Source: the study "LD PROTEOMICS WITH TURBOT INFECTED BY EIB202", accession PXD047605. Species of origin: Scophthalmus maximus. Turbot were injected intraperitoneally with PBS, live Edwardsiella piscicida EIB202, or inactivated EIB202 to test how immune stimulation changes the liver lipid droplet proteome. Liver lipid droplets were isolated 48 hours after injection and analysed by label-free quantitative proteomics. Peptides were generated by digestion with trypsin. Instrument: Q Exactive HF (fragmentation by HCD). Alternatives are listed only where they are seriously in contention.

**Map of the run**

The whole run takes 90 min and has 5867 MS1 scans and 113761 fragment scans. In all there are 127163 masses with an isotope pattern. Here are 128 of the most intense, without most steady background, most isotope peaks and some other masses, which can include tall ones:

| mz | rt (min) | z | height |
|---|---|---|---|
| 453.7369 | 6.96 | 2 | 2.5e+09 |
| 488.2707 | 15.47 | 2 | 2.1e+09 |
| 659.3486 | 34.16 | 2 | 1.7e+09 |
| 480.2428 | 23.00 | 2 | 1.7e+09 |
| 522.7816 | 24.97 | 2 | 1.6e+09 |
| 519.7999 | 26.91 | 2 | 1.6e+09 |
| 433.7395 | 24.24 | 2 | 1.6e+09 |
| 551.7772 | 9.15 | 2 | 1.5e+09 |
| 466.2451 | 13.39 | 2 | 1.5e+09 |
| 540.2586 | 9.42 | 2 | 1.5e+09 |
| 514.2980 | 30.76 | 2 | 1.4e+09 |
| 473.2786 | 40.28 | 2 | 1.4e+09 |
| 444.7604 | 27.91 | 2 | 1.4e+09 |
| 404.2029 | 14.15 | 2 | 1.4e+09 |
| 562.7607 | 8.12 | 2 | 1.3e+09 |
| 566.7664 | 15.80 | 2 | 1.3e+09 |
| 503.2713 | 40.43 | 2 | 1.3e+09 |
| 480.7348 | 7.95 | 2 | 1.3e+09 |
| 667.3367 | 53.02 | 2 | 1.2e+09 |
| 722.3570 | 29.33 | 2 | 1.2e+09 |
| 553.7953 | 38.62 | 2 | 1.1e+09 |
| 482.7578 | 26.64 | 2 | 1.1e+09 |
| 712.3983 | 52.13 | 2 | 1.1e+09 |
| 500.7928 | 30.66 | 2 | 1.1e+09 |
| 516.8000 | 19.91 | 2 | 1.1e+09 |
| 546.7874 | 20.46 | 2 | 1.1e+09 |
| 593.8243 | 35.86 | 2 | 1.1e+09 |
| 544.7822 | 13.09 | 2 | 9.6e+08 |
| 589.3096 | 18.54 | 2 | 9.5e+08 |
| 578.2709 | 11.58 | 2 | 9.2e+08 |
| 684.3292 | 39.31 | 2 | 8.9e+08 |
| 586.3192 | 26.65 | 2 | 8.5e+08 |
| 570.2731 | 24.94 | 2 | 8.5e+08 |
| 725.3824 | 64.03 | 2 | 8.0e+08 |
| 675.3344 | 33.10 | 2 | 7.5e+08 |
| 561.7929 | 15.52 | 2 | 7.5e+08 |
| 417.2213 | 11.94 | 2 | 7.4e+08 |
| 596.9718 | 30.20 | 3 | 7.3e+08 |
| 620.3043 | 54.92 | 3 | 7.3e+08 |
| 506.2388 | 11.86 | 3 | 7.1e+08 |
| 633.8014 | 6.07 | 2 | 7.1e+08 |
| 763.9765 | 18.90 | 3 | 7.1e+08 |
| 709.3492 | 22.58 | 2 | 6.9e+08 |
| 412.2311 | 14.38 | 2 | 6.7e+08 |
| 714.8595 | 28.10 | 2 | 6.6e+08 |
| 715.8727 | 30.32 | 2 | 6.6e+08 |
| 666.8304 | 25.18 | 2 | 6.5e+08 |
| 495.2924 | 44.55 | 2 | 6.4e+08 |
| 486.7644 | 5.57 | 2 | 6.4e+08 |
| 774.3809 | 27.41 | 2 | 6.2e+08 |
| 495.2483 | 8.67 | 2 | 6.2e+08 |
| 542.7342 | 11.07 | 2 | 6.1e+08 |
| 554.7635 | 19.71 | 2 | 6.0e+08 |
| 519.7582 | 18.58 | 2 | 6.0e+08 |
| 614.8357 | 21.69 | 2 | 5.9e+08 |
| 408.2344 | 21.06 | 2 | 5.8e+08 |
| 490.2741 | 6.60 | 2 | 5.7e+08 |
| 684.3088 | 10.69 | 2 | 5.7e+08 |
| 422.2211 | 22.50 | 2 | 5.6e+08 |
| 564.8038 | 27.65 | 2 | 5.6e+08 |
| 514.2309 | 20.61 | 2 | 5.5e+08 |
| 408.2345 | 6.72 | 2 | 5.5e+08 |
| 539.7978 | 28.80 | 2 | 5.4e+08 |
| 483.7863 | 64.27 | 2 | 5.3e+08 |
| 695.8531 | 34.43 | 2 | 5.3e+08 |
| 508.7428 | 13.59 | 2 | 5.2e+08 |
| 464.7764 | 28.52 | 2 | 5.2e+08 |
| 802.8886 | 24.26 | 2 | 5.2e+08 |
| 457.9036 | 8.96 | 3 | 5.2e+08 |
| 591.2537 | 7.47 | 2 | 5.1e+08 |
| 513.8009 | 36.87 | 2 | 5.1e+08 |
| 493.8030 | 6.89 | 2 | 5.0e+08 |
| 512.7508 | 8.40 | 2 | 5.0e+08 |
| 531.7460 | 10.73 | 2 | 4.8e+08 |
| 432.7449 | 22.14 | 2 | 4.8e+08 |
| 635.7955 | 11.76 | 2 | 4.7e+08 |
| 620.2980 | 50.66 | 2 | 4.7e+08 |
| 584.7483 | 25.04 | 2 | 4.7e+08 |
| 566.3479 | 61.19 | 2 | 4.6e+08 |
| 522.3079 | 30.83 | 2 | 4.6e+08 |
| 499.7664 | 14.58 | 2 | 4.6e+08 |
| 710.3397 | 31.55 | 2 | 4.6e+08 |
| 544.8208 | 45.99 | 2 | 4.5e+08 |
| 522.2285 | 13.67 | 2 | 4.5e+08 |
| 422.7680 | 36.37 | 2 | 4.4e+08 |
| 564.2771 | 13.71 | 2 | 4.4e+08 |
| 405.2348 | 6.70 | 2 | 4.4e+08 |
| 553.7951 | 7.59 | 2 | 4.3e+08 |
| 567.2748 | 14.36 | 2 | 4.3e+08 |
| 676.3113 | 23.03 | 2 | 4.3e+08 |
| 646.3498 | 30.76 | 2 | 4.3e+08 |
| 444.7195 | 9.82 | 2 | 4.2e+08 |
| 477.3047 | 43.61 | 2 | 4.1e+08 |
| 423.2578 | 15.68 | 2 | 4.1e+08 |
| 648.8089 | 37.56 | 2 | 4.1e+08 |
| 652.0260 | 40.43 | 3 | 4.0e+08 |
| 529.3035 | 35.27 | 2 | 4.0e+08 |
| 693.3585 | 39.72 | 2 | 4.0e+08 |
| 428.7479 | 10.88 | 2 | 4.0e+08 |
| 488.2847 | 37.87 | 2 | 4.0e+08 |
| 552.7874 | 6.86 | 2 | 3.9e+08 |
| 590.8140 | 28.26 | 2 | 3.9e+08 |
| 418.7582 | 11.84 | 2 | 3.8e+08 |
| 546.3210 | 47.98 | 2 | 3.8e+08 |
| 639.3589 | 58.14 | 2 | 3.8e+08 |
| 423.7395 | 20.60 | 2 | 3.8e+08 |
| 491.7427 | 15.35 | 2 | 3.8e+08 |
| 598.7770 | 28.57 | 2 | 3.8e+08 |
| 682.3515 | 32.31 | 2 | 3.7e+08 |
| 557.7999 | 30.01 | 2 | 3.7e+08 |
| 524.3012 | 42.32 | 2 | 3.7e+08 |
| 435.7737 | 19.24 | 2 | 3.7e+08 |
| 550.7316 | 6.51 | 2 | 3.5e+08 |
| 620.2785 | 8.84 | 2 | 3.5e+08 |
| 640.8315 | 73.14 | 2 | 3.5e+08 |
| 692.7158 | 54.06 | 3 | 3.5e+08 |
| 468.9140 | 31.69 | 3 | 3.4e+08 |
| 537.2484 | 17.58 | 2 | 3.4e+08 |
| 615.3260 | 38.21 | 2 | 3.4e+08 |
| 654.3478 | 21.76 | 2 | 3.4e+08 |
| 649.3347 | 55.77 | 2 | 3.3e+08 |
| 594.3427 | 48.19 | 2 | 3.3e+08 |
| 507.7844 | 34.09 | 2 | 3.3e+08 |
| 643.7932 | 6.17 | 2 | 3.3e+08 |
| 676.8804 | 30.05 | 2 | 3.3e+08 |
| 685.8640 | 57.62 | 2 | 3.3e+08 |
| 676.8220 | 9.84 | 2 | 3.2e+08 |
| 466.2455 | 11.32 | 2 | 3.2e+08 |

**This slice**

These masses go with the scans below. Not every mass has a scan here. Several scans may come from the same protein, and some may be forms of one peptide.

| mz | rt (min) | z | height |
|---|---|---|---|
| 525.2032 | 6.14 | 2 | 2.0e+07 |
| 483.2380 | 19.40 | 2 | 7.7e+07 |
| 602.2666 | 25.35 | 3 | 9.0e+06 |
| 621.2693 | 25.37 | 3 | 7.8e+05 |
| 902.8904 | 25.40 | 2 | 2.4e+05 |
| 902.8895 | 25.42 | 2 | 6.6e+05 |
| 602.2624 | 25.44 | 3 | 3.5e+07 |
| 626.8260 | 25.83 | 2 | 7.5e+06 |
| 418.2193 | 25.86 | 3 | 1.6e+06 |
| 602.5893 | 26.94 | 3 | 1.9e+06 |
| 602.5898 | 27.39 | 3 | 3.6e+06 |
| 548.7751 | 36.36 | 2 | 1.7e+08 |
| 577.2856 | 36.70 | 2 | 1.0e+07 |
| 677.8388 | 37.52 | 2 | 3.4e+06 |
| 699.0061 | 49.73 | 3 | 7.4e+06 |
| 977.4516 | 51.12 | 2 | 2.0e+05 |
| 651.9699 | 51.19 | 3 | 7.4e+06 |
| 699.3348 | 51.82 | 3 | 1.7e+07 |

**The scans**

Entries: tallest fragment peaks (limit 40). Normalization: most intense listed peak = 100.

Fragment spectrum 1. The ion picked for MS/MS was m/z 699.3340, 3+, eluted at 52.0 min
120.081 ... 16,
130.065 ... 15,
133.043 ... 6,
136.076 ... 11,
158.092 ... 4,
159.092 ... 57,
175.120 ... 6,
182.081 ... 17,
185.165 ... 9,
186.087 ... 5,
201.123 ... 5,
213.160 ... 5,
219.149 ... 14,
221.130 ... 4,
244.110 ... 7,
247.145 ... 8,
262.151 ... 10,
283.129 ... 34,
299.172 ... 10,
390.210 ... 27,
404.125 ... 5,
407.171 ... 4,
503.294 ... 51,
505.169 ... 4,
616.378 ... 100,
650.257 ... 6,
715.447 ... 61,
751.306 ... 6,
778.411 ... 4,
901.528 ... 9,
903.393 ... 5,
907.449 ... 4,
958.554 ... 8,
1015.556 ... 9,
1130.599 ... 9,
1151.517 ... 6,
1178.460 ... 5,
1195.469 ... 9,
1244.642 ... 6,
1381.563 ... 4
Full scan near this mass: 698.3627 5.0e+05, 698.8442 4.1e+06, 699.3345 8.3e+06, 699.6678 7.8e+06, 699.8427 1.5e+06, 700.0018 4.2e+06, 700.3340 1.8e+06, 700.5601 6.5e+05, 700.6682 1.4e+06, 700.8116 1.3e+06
Best match: VFC(+57.02)DQTTNN(+0.98)GGWVLIQSR
Chance of being right: 95%
Fragment matches:
| m/z | ion |
|---|---|
| 175.120 | y1 |
| 262.151 | y2 |
| 390.210 | y3 |
| 503.294 | y4 |
| 616.378 | y5 |
| 715.447 | y6 |
| 901.528 | y7 |
| 958.554 | y8 |
| 1130.599 | y10 |
| 1244.642 | y11 |
| 247.145 | b2 |
| 407.171 | b3 |
| 650.257 | b5 |
| 751.306 | b6 |
| 1195.469 | b11 |
| 1381.563 | b12 |
| 158.092 | y1-NH3 |
| 219.149 | a2 |
| 185.165 | VL-CO internal |
| 213.160 | VL internal |
| 244.110 | GW internal |
| 404.125 | C(+57.02)DQ internal |
| 505.169 | C(+57.02)DQT internal |
| 120.081 | immonium F |
| 133.043 | immonium C(cam) |
| 159.092 | immonium W |

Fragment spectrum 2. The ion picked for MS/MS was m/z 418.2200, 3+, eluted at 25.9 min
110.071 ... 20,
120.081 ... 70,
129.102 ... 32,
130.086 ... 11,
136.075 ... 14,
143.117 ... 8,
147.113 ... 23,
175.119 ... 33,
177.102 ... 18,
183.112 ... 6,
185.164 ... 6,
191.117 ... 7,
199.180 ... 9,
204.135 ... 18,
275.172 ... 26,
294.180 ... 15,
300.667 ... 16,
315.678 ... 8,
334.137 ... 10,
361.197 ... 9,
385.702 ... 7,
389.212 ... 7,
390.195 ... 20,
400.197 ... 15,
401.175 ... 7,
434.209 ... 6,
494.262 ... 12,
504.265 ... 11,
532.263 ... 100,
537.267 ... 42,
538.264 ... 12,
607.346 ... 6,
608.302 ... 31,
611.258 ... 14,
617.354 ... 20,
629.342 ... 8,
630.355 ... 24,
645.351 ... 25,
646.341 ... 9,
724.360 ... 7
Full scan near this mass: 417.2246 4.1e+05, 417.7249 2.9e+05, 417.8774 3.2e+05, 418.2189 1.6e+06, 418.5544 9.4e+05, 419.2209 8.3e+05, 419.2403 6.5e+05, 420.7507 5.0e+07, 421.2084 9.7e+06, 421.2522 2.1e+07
Best match: RGFGNIAFDAGK
Chance of being right: 99%
Fragment matches:
| m/z | ion |
|---|---|
| 147.113 | y1 |
| 204.135 | y2 |
| 275.172 | y3 |
| 390.195 | y4 |
| 537.267 | y5 |
| 608.302 | y6 |
| 361.197 | b3 |
| 532.263 | b5 |
| 645.351 | b6 |
| 129.102 | y1-H2O |
| 130.086 | y1-NH3 |
| 504.265 | a5 |
| 617.354 | a6 |
| 120.081 | immonium F |

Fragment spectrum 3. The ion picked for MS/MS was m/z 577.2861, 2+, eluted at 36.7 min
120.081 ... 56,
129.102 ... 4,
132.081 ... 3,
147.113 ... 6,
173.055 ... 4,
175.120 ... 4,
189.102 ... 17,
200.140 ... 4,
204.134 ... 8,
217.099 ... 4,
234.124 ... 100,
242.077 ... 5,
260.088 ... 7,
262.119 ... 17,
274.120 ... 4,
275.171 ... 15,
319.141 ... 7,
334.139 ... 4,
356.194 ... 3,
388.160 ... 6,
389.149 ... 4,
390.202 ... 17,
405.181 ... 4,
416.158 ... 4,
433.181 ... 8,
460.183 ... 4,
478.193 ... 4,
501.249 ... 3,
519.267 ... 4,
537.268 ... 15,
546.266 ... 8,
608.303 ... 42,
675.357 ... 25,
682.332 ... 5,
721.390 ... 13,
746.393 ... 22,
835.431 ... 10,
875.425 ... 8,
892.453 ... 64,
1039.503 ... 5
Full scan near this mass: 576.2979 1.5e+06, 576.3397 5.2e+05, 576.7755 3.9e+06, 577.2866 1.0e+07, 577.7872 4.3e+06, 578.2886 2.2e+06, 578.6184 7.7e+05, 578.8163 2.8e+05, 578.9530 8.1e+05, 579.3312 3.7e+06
Compared with scan 2, the neutral mass is about 99.08 Da lighter. Recurring here: that scan's y1, y2, y3, y4, y5 and y6. Moved by the same mass: scan 2's b3 to 262.119 (b2 here), b5 to 433.181 (b4 here), b6 to 546.266 (b5 here).
Best match: (+57.02)-GFGNIAFDAGK
Chance of being right: 60%
Also possible: none of these - 40%
Fragment matches:
| m/z | ion |
|---|---|
| 147.113 | y1 |
| 204.134 | y2 |
| 275.171 | y3 |
| 390.202 | y4 |
| 537.268 | y5 |
| 608.303 | y6 |
| 721.390 | y7 |
| 835.431 | y8 |
| 892.453 | y9 |
| 262.119 | b2 |
| 319.141 | b3 |
| 433.181 | b4 |
| 546.266 | b5 |
| 129.102 | y1-H2O |
| 875.425 | y9-NH3 |
| 416.158 | b4-NH3 |
| 234.124 | a2 |
| 334.139 | AFD internal |
| 356.194 | GNIA internal |
| 120.081 | immonium F |

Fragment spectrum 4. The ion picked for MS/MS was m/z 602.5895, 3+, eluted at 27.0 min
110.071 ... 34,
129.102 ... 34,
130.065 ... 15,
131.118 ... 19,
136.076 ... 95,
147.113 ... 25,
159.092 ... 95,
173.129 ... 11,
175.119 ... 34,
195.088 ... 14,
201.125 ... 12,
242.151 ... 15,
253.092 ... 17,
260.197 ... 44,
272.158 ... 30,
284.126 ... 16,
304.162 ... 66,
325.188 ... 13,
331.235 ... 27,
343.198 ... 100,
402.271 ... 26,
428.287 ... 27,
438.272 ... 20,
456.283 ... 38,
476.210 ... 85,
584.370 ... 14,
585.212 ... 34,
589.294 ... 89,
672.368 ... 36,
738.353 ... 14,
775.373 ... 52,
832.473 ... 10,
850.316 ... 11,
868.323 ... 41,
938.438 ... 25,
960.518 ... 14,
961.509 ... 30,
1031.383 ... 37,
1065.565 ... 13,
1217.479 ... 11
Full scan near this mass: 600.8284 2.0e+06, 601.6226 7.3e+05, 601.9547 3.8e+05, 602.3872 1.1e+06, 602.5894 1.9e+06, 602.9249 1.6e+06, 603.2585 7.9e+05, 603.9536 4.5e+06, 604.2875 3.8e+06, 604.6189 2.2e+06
Best match: GHC(+57.02)ETPGEYWLGN(+0.98)ER
Chance of being right: 99%
Fragment matches:
| m/z | ion |
|---|---|
| 175.119 | y1 |
| 304.162 | y2 |
| 476.210 | y4 |
| 589.294 | y5 |
| 775.373 | y6 |
| 938.438 | y7 |
| 195.088 | b2 |
| 585.212 | b5 |
| 868.323 | b8 |
| 1031.383 | b9 |
| 1217.479 | b10 |
| 850.316 | b8-H2O |
| 284.126 | PGE internal |
| 110.071 | immonium H |
| 136.076 | immonium Y |
| 159.092 | immonium W |

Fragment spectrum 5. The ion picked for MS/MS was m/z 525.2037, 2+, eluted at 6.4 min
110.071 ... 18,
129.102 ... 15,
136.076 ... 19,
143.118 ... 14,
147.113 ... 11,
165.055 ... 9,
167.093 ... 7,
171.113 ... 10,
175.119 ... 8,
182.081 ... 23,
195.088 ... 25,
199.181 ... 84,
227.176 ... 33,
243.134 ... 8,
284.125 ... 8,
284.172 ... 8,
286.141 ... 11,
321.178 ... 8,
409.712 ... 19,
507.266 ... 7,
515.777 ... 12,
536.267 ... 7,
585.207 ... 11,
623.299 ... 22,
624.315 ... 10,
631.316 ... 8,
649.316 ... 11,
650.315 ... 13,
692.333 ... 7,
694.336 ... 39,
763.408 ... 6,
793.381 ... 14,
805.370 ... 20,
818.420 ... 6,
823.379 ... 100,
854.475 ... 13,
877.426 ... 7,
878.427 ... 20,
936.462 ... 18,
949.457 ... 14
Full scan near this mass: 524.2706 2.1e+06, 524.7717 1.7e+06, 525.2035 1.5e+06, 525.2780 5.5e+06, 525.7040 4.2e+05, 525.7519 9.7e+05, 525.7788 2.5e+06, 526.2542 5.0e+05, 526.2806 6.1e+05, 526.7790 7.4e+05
Against scan 4, this peptide measures about 756.35 Da lighter. Recurring here: scan 4's b2 and b5. Shifted by that mass: that scan's y7 to 182.081 (y1 here).
Best match: GHC(+57.02)ETPGEY
Chance of being right: 60%
Also possible: none of these - 40%
Fragment matches:
| m/z | ion |
|---|---|
| 182.081 | y1 |
| 195.088 | b2 |
| 585.207 | b5 |
| 167.093 | a2 |
| 110.071 | immonium H |
| 136.076 | immonium Y |

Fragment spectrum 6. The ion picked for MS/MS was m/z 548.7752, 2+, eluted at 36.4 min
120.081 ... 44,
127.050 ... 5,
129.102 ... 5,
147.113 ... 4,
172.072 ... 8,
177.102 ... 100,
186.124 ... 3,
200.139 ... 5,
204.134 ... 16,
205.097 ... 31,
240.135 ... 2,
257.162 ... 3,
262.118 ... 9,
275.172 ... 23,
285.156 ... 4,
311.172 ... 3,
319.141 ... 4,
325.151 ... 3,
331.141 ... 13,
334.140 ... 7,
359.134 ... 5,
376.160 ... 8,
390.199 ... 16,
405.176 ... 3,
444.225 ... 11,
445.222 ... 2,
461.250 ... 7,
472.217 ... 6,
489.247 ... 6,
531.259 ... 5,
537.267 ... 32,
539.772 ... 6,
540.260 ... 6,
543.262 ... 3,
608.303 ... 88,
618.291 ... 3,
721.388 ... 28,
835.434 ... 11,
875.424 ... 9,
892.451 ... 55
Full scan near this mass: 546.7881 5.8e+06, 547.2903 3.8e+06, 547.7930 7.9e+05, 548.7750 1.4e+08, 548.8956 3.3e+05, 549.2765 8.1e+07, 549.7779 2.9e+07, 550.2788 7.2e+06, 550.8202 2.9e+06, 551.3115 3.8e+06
Relative to scan 2, the neutral mass is about 156.10 Da lighter. Shared peaks include that scan's y1, y2, y3, y4, y5 and y6. Shifted by that mass: scan 2's b3 to 205.097 (b2 here), b5 to 376.160 (b4 here), b6 to 489.247 (b5 here).
Best match: GFGNIAFDAGK
Chance of being right: 99%
Fragment matches:
| m/z | ion |
|---|---|
| 147.113 | y1 |
| 204.134 | y2 |
| 275.172 | y3 |
| 390.199 | y4 |
| 537.267 | y5 |
| 608.303 | y6 |
| 721.388 | y7 |
| 835.434 | y8 |
| 892.451 | y9 |
| 205.097 | b2 |
| 262.118 | b3 |
| 376.160 | b4 |
| 489.247 | b5 |
| 129.102 | y1-H2O |
| 186.124 | y2-H2O |
| 257.162 | y3-H2O |
| 875.424 | y9-NH3 |
| 359.134 | b4-NH3 |
| 472.217 | b5-NH3 |
| 543.262 | b6-NH3 |
| 177.102 | a2 |
| 461.250 | a5 |
| 539.772 | p-H2O²⁺ |
| 540.260 | p-NH3²⁺ |
| 172.072 | GN internal |
| 285.156 | GNI internal |
| 319.141 | FGN internal |
| 334.140 | AFD internal |
| 405.176 | AFDA internal |
| 120.081 | immonium F |

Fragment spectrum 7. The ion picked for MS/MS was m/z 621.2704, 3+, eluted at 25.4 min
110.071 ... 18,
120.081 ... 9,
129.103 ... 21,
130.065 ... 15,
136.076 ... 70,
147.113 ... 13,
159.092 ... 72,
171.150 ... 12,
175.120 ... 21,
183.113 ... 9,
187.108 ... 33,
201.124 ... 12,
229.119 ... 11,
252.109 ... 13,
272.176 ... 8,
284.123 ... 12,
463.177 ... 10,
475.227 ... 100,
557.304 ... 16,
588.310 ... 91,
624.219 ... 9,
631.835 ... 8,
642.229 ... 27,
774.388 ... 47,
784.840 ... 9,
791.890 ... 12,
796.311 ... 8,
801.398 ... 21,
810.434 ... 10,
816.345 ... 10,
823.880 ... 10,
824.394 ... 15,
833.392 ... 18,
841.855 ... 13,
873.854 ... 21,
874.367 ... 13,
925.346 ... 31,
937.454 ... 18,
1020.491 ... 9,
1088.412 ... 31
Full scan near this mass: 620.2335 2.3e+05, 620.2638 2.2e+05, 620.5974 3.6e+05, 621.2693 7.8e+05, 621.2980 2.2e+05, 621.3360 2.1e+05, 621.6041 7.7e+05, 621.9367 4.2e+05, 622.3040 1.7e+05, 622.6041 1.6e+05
Best match: GH(+57.02)C(+57.02)ETPGEYWLGNER
Chance of being right: 45%
Also possible: (+57.02)-GHC(+57.02)ETPGEYWLGNER - 25%; none of these - 30%
The site of the modification is ambiguous.
Fragment matches under the best match:
| m/z | ion |
|---|---|
| 175.120 | y1 |
| 475.227 | y4 |
| 588.310 | y5 |
| 774.388 | y6 |
| 937.454 | y7 |
| 252.109 | b2 |
| 642.229 | b5 |
| 796.311 | b7 |
| 925.346 | b8 |
| 463.177 | b8²⁺ |
| 1088.412 | b9 |
| 624.219 | b5-H2O |
| 284.123 | PGE internal |
| 110.071 | immonium H |
| 136.076 | immonium Y |
| 159.092 | immonium W |

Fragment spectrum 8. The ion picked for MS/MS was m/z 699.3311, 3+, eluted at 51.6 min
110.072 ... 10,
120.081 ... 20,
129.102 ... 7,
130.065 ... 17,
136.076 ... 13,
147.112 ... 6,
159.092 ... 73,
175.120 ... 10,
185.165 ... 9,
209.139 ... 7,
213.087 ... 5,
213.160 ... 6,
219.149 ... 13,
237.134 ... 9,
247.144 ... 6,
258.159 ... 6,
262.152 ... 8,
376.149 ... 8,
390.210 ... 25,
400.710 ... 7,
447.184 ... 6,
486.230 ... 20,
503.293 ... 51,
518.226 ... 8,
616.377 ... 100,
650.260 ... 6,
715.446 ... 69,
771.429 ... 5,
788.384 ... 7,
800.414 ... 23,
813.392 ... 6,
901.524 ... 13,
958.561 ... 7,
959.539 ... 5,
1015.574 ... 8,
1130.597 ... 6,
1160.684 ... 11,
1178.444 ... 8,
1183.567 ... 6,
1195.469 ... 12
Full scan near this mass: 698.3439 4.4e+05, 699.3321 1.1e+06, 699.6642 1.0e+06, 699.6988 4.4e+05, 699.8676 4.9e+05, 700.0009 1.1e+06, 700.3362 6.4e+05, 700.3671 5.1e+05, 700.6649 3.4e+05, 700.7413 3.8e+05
The same precursor as scan 1 and at about the same time. Shared peaks include that scan's y1, y2, y3, y4, y5, y6, y7 and y10.
Best match: VFC(+57.02)DQTTNN(+0.98)GGWVLIQSR
Chance of being right: 95%
Fragment matches:
| m/z | ion |
|---|---|
| 175.120 | y1 |
| 262.152 | y2 |
| 390.210 | y3 |
| 503.293 | y4 |
| 616.377 | y5 |
| 715.446 | y6 |
| 901.524 | y7 |
| 1015.574 | y9 |
| 1130.597 | y10 |
| 247.144 | b2 |
| 650.260 | b5 |
| 1195.469 | b11 |
| 1178.444 | b11-NH3 |
| 219.149 | a2 |
| 185.165 | VL-CO internal |
| 213.160 | VL internal |
| 120.081 | immonium F |
| 159.092 | immonium W |

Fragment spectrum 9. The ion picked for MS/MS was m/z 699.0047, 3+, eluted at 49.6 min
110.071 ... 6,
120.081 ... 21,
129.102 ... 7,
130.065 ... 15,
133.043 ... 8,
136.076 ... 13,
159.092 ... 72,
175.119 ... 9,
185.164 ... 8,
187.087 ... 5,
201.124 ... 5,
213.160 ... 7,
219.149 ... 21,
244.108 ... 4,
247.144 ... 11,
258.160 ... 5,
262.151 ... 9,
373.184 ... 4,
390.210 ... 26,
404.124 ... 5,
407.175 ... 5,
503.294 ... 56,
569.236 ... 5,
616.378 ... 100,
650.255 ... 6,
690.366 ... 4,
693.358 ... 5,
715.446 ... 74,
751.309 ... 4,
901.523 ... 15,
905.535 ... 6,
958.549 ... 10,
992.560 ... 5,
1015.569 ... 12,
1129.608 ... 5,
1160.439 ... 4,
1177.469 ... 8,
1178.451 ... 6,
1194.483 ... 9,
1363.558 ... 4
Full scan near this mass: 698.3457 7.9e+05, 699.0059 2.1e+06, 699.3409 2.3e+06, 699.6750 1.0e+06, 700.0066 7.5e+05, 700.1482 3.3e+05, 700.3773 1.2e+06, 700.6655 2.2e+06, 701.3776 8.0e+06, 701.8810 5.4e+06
Against scan 8, this peptide measures about 0.98 Da lighter. Shared peaks include that scan's y1, y2, y3, y4, y5, y6, y7 and y9. Shifted by that mass: that scan's b11 to 1194.483, y10 to 1129.608.
Best match: VFC(+57.02)DQTTNNGGWVLIQSR
Chance of being right: 99%
Fragment matches:
| m/z | ion |
|---|---|
| 175.119 | y1 |
| 262.151 | y2 |
| 390.210 | y3 |
| 503.294 | y4 |
| 616.378 | y5 |
| 715.446 | y6 |
| 901.523 | y7 |
| 958.549 | y8 |
| 1015.569 | y9 |
| 1129.608 | y10 |
| 247.144 | b2 |
| 407.175 | b3 |
| 650.255 | b5 |
| 751.309 | b6 |
| 1194.483 | b11 |
| 373.184 | y3-NH3 |
| 1177.469 | b11-NH3 |
| 219.149 | a2 |
| 185.164 | VL-CO internal |
| 213.160 | VL internal |
| 244.108 | GW internal |
| 404.124 | C(+57.02)DQ internal |
| 120.081 | immonium F |
| 133.043 | immonium C(cam) |
| 159.092 | immonium W |

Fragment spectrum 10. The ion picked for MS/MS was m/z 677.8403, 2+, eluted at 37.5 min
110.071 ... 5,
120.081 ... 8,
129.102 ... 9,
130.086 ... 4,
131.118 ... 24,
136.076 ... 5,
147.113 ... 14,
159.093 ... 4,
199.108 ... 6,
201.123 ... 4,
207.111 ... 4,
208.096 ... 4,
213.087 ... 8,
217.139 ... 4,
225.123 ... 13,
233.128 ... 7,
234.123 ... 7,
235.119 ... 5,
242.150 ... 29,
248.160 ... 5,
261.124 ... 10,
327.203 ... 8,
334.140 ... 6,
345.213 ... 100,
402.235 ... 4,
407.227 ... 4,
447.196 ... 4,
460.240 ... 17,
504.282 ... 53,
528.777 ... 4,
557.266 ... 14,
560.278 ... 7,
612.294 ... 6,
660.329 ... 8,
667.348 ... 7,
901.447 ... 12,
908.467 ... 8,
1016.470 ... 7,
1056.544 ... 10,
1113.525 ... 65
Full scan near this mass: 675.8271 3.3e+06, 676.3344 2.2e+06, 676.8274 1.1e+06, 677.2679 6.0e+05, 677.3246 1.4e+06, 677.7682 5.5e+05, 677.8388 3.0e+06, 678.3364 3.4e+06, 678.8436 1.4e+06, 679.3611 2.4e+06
Best match: IQPDSFYPPYK
Chance of being right: 99%
Fragment matches:
| m/z | ion |
|---|---|
| 147.113 | y1 |
| 407.227 | y3 |
| 504.282 | y4 |
| 667.348 | y5 |
| 901.447 | y7 |
| 1016.470 | y8 |
| 1113.525 | y9 |
| 557.266 | y9²⁺ |
| 242.150 | b2 |
| 129.102 | y1-H2O |
| 130.086 | y1-NH3 |
| 612.294 | y10-H2O²⁺ |
| 225.123 | b2-NH3 |
| 213.087 | PD internal |
| 233.128 | YP-CO internal |
| 261.124 | YP internal |
| 120.081 | immonium F |
| 136.076 | immonium Y |

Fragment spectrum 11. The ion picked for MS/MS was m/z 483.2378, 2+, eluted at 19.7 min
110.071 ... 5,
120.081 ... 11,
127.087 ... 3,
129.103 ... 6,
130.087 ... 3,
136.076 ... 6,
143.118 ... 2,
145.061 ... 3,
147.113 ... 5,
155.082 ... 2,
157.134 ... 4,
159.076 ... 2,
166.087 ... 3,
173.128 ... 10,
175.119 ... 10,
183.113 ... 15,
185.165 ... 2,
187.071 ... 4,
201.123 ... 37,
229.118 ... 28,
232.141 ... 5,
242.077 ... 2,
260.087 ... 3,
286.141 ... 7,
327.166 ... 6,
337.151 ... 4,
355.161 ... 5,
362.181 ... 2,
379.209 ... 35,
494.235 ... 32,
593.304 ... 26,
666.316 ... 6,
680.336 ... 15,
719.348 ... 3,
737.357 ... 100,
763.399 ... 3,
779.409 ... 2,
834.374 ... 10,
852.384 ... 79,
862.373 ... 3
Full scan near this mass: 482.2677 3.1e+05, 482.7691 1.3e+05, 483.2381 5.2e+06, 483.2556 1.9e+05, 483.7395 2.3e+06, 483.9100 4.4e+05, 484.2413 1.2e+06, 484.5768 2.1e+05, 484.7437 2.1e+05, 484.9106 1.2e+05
Best match: LDGSVDFGR
Chance of being right: 99%
Fragment matches:
| m/z | ion |
|---|---|
| 175.119 | y1 |
| 232.141 | y2 |
| 379.209 | y3 |
| 494.235 | y4 |
| 593.304 | y5 |
| 680.336 | y6 |
| 737.357 | y7 |
| 852.384 | y8 |
| 229.118 | b2 |
| 286.141 | b3 |
| 362.181 | y3-NH3 |
| 719.348 | y7-H2O |
| 834.374 | y8-H2O |
| 355.161 | b4-H2O |
| 201.123 | a2 |
| 145.061 | GS internal |
| 242.077 | DGS-H2O internal |
| 260.087 | DGS internal |
| 120.081 | immonium F |

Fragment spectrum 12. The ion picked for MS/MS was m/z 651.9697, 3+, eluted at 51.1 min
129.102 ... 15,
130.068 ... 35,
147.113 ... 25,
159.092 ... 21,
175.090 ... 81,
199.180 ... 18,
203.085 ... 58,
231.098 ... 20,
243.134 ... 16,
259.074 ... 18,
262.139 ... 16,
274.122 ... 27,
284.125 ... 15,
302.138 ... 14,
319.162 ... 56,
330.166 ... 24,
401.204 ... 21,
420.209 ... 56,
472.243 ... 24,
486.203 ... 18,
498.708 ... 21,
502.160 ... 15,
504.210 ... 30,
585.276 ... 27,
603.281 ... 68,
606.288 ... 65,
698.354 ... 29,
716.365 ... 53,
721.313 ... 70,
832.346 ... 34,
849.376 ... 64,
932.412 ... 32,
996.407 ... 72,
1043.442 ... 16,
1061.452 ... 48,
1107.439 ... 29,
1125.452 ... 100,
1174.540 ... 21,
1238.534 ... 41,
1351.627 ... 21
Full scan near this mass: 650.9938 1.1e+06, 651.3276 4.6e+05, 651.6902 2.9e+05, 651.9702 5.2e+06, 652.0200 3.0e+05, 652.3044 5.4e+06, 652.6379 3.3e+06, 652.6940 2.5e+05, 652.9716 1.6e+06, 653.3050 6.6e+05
Best match: MAATEVLIEM(+15.99)QDWTGDK
Chance of being right: 99%
Fragment matches:
| m/z | ion |
|---|---|
| 147.113 | y1 |
| 262.139 | y2 |
| 319.162 | y3 |
| 420.209 | y4 |
| 606.288 | y5 |
| 721.313 | y6 |
| 849.376 | y7 |
| 996.407 | y8 |
| 498.708 | y8²⁺ |
| 1125.452 | y9 |
| 1238.534 | y10 |
| 1351.627 | y11 |
| 203.085 | b2 |
| 274.122 | b3 |
| 504.210 | b5 |
| 603.281 | b6 |
| 716.365 | b7 |
| 129.102 | y1-H2O |
| 302.138 | y3-NH3 |
| 832.346 | y7-NH3 |
| 932.412 | y8-CH4SO |
| 1061.452 | y9-CH4SO |
| 1107.439 | y9-H2O |
| 1174.540 | y10-CH4SO |
| 486.203 | b5-H2O |
| 585.276 | b6-H2O |
| 698.354 | b7-H2O |
| 175.090 | a2 |
| 231.098 | TE internal |
| 243.134 | IE internal |
| 330.166 | TEV internal |
| 401.204 | ATEV internal |
| 159.092 | immonium W |

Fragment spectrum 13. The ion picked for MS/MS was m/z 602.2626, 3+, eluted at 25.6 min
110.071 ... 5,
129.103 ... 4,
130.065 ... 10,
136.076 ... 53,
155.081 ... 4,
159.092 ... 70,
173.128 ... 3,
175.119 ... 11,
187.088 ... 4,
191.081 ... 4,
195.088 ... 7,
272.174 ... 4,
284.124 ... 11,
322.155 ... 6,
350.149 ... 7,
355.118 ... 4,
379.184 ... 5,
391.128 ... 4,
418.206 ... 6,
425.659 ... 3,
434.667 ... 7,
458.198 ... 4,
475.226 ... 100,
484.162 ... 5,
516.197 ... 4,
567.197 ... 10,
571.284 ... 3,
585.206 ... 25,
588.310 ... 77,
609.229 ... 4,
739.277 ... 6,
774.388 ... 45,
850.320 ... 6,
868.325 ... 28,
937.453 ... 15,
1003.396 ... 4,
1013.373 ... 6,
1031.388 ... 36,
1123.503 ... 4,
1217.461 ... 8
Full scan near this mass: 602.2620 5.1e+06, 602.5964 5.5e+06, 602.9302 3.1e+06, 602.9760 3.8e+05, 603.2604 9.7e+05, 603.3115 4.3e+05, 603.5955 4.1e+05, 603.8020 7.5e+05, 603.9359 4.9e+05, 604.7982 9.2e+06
Against scan 4, this peptide measures about 0.98 Da lighter. Shared peaks include that scan's b2, b5, b8, b9, b10 and y1. Shifted by that mass: that scan's y4 to 475.226, y5 to 588.310, y6 to 774.388, y7 to 937.453.
Best match: GHC(+57.02)ETPGEYWLGNER
Chance of being right: 99%
Fragment matches:
| m/z | ion |
|---|---|
| 175.119 | y1 |
| 418.206 | y3 |
| 475.226 | y4 |
| 588.310 | y5 |
| 774.388 | y6 |
| 937.453 | y7 |
| 1123.503 | y9 |
| 195.088 | b2 |
| 355.118 | b3 |
| 484.162 | b4 |
| 585.206 | b5 |
| 739.277 | b7 |
| 868.325 | b8 |
| 434.667 | b8²⁺ |
| 1031.388 | b9 |
| 516.197 | b9²⁺ |
| 1217.461 | b10 |
| 458.198 | y4-NH3 |
| 571.284 | y5-NH3 |
| 379.184 | y6-NH3²⁺ |
| 567.197 | b5-H2O |
| 850.320 | b8-H2O |
| 425.659 | b8-H2O²⁺ |
| 1013.373 | b9-H2O |
| 1003.396 | a9 |
| 155.081 | PG internal |
| 284.124 | PGE internal |
| 322.155 | YW-CO internal |
| 350.149 | YW internal |
| 391.128 | C(+57.02)ET internal |
| 110.071 | immonium H |
| 136.076 | immonium Y |
| 159.092 | immonium W |

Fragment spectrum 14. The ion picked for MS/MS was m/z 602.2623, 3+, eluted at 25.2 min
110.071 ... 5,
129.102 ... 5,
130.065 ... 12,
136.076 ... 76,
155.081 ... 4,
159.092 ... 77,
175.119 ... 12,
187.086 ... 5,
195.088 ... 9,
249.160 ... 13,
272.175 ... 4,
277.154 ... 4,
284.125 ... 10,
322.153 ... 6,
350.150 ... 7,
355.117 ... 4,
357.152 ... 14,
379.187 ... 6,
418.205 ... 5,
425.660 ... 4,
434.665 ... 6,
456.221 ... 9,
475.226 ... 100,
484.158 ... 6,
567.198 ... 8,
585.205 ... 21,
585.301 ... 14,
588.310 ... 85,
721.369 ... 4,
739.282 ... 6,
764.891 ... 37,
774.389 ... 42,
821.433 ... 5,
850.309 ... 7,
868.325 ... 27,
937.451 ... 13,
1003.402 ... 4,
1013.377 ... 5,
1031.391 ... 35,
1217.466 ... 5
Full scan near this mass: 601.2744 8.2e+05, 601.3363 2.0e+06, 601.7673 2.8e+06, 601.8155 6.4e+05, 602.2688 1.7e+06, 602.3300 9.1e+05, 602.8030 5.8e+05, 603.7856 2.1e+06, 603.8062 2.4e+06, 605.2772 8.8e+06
The same precursor as scan 13 and at about the same time. The peaks in common include scan 13's b9, b10, y1, y3, y4, y5, y6 and y7.
Best match: GHC(+57.02)ETPGEYWLGNER
Chance of being right: 99%
Fragment matches:
| m/z | ion |
|---|---|
| 175.119 | y1 |
| 418.205 | y3 |
| 475.226 | y4 |
| 588.310 | y5 |
| 774.389 | y6 |
| 937.451 | y7 |
| 195.088 | b2 |
| 355.117 | b3 |
| 484.158 | b4 |
| 585.205 | b5 |
| 739.282 | b7 |
| 868.325 | b8 |
| 434.665 | b8²⁺ |
| 1031.391 | b9 |
| 1217.466 | b10 |
| 379.187 | y6-NH3²⁺ |
| 567.198 | b5-H2O |
| 850.309 | b8-H2O |
| 425.660 | b8-H2O²⁺ |
| 1013.377 | b9-H2O |
| 155.081 | PG internal |
| 284.125 | PGE internal |
| 322.153 | YW-CO internal |
| 350.150 | YW internal |
| 110.071 | immonium H |
| 136.076 | immonium Y |
| 159.092 | immonium W |

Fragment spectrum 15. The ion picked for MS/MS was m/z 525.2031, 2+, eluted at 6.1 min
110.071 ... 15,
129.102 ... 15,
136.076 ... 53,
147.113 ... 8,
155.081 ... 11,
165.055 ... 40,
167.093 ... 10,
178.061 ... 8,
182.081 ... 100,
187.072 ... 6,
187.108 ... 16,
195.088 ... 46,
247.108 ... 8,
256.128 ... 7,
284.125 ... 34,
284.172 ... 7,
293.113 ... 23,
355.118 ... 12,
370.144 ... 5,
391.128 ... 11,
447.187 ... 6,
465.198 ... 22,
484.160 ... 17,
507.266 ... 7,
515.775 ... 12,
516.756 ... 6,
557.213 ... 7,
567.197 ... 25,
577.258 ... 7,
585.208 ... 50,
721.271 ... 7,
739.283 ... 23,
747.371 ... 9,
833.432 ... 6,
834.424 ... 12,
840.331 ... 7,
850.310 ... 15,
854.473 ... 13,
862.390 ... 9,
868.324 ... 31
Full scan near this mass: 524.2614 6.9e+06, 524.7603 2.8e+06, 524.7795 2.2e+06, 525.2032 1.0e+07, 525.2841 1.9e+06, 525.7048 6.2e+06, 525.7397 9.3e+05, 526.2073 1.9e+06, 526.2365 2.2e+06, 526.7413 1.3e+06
Relative to scan 14, the neutral mass is about 755.37 Da lighter. Recurring here: scan 14's b2, b3, b4, b5, b7 and b8. Shifted by that mass: that scan's y7 to 182.081 (y1 here).
Best match: GHC(+57.02)ETPGEY
Chance of being right: 99%
Fragment matches:
| m/z | ion |
|---|---|
| 182.081 | y1 |
| 465.198 | y4 |
| 195.088 | b2 |
| 355.118 | b3 |
| 484.160 | b4 |
| 585.208 | b5 |
| 739.283 | b7 |
| 370.144 | b7²⁺ |
| 868.324 | b8 |
| 293.113 | y2-H2O |
| 447.187 | y4-H2O |
| 567.197 | b5-H2O |
| 721.271 | b7-H2O |
| 850.310 | b8-H2O |
| 167.093 | a2 |
| 557.213 | a5 |
| 840.331 | a8 |
| 155.081 | PG internal |
| 187.072 | GE internal |
| 256.128 | TPG internal |
| 284.125 | PGE internal |
| 391.128 | C(+57.02)ET internal |
| 110.071 | immonium H |
| 136.076 | immonium Y |

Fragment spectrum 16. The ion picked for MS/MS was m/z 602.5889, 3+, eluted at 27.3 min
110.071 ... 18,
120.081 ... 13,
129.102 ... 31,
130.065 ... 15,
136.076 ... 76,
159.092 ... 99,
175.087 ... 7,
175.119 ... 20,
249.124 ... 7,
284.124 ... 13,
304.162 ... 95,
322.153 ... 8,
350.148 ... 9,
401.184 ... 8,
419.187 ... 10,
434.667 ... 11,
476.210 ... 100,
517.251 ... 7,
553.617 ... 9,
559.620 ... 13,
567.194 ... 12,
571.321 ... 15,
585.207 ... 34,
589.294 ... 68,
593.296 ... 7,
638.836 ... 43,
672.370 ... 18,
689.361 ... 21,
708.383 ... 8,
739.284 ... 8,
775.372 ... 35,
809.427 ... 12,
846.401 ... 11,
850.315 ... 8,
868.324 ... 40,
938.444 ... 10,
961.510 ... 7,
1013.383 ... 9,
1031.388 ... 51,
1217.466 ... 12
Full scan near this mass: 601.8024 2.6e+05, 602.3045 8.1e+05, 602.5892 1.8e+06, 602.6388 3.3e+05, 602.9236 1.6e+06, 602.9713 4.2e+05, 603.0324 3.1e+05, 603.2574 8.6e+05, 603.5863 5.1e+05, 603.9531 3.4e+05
Same precursor as scan 4 and at about the same time. Recurring here: scan 4's b9, b10, y1, y2, y4, y5, y6 and y7.
Best match: GHC(+57.02)ETPGEYWLGN(+0.98)ER
Chance of being right: 99%
Fragment matches:
| m/z | ion |
|---|---|
| 175.119 | y1 |
| 304.162 | y2 |
| 419.187 | y3 |
| 476.210 | y4 |
| 589.294 | y5 |
| 775.372 | y6 |
| 938.444 | y7 |
| 585.207 | b5 |
| 739.284 | b7 |
| 868.324 | b8 |
| 434.667 | b8²⁺ |
| 1031.388 | b9 |
| 1217.466 | b10 |
| 567.194 | b5-H2O |
| 850.315 | b8-H2O |
| 1013.383 | b9-H2O |
| 284.124 | PGE internal |
| 322.153 | YW-CO internal |
| 350.148 | YW internal |
| 110.071 | immonium H |
| 136.076 | immonium Y |
| 159.092 | immonium W |

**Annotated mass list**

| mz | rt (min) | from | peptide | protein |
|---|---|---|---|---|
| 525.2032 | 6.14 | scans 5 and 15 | GHC(+57.02)ETPGEY | Fibrinogen beta chain (A0A6A4S8Q9) |
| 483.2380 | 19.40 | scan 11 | LDGSVDFGR | Fibrinogen beta chain (A0A6A4S8Q9) |
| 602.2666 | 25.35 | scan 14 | GHC(+57.02)ETPGEYWLGNER | Fibrinogen beta chain (A0A6A4S8Q9) |
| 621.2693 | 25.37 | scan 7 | GH(+57.02)C(+57.02)ETPGEYWLGNER (only a guess) | Fibrinogen beta chain (A0A6A4S8Q9), if the peptide is right |
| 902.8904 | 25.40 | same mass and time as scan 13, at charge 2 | GHC(+57.02)ETPGEYWLGNER | Fibrinogen beta chain (A0A6A4S8Q9) |
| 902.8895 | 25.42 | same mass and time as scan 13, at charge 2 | GHC(+57.02)ETPGEYWLGNER | Fibrinogen beta chain (A0A6A4S8Q9) |
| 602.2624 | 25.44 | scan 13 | GHC(+57.02)ETPGEYWLGNER | Fibrinogen beta chain (A0A6A4S8Q9) |
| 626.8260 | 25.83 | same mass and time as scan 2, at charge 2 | RGFGNIAFDAGK | Fibrinogen beta chain (A0A6A4S8Q9) |
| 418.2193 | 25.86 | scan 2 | RGFGNIAFDAGK | Fibrinogen beta chain (A0A6A4S8Q9) |
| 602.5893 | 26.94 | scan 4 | GHC(+57.02)ETPGEYWLGN(+0.98)ER | Fibrinogen beta chain (A0A6A4S8Q9) |
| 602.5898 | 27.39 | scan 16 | GHC(+57.02)ETPGEYWLGN(+0.98)ER | Fibrinogen beta chain (A0A6A4S8Q9) |
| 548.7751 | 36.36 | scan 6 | GFGNIAFDAGK | Fibrinogen beta chain (A0A6A4S8Q9) |
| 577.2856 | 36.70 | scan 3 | (+57.02)-GFGNIAFDAGK (uncertain) | Fibrinogen beta chain (A0A6A4S8Q9), if the peptide is right |
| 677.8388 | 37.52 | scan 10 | IQPDSFYPPYK | Fibrinogen beta chain (A0A6A4S8Q9) |
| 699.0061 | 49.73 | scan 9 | VFC(+57.02)DQTTNNGGWVLIQSR | Fibrinogen beta chain (A0A6A4S8Q9) |
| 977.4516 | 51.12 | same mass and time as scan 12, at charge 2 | MAATEVLIEM(+15.99)QDWTGDK | Fibrinogen beta chain (A0A6A4S8Q9) |
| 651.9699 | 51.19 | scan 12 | MAATEVLIEM(+15.99)QDWTGDK | Fibrinogen beta chain (A0A6A4S8Q9) |
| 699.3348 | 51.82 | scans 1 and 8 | VFC(+57.02)DQTTNN(+0.98)GGWVLIQSR | Fibrinogen beta chain (A0A6A4S8Q9) |

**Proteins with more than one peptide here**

- Scans 1, 2, 4, 6, 8, 9, 10, 11, 12, 13, 14, 15 and 16: 8 peptides of Fibrinogen beta chain (F2P81_018044, A0A6A4S8Q9). These scans cover residues 281-318, 325-351 and 358-374 of its 513 residues. Scans 3, 5 and 7 may belong here too.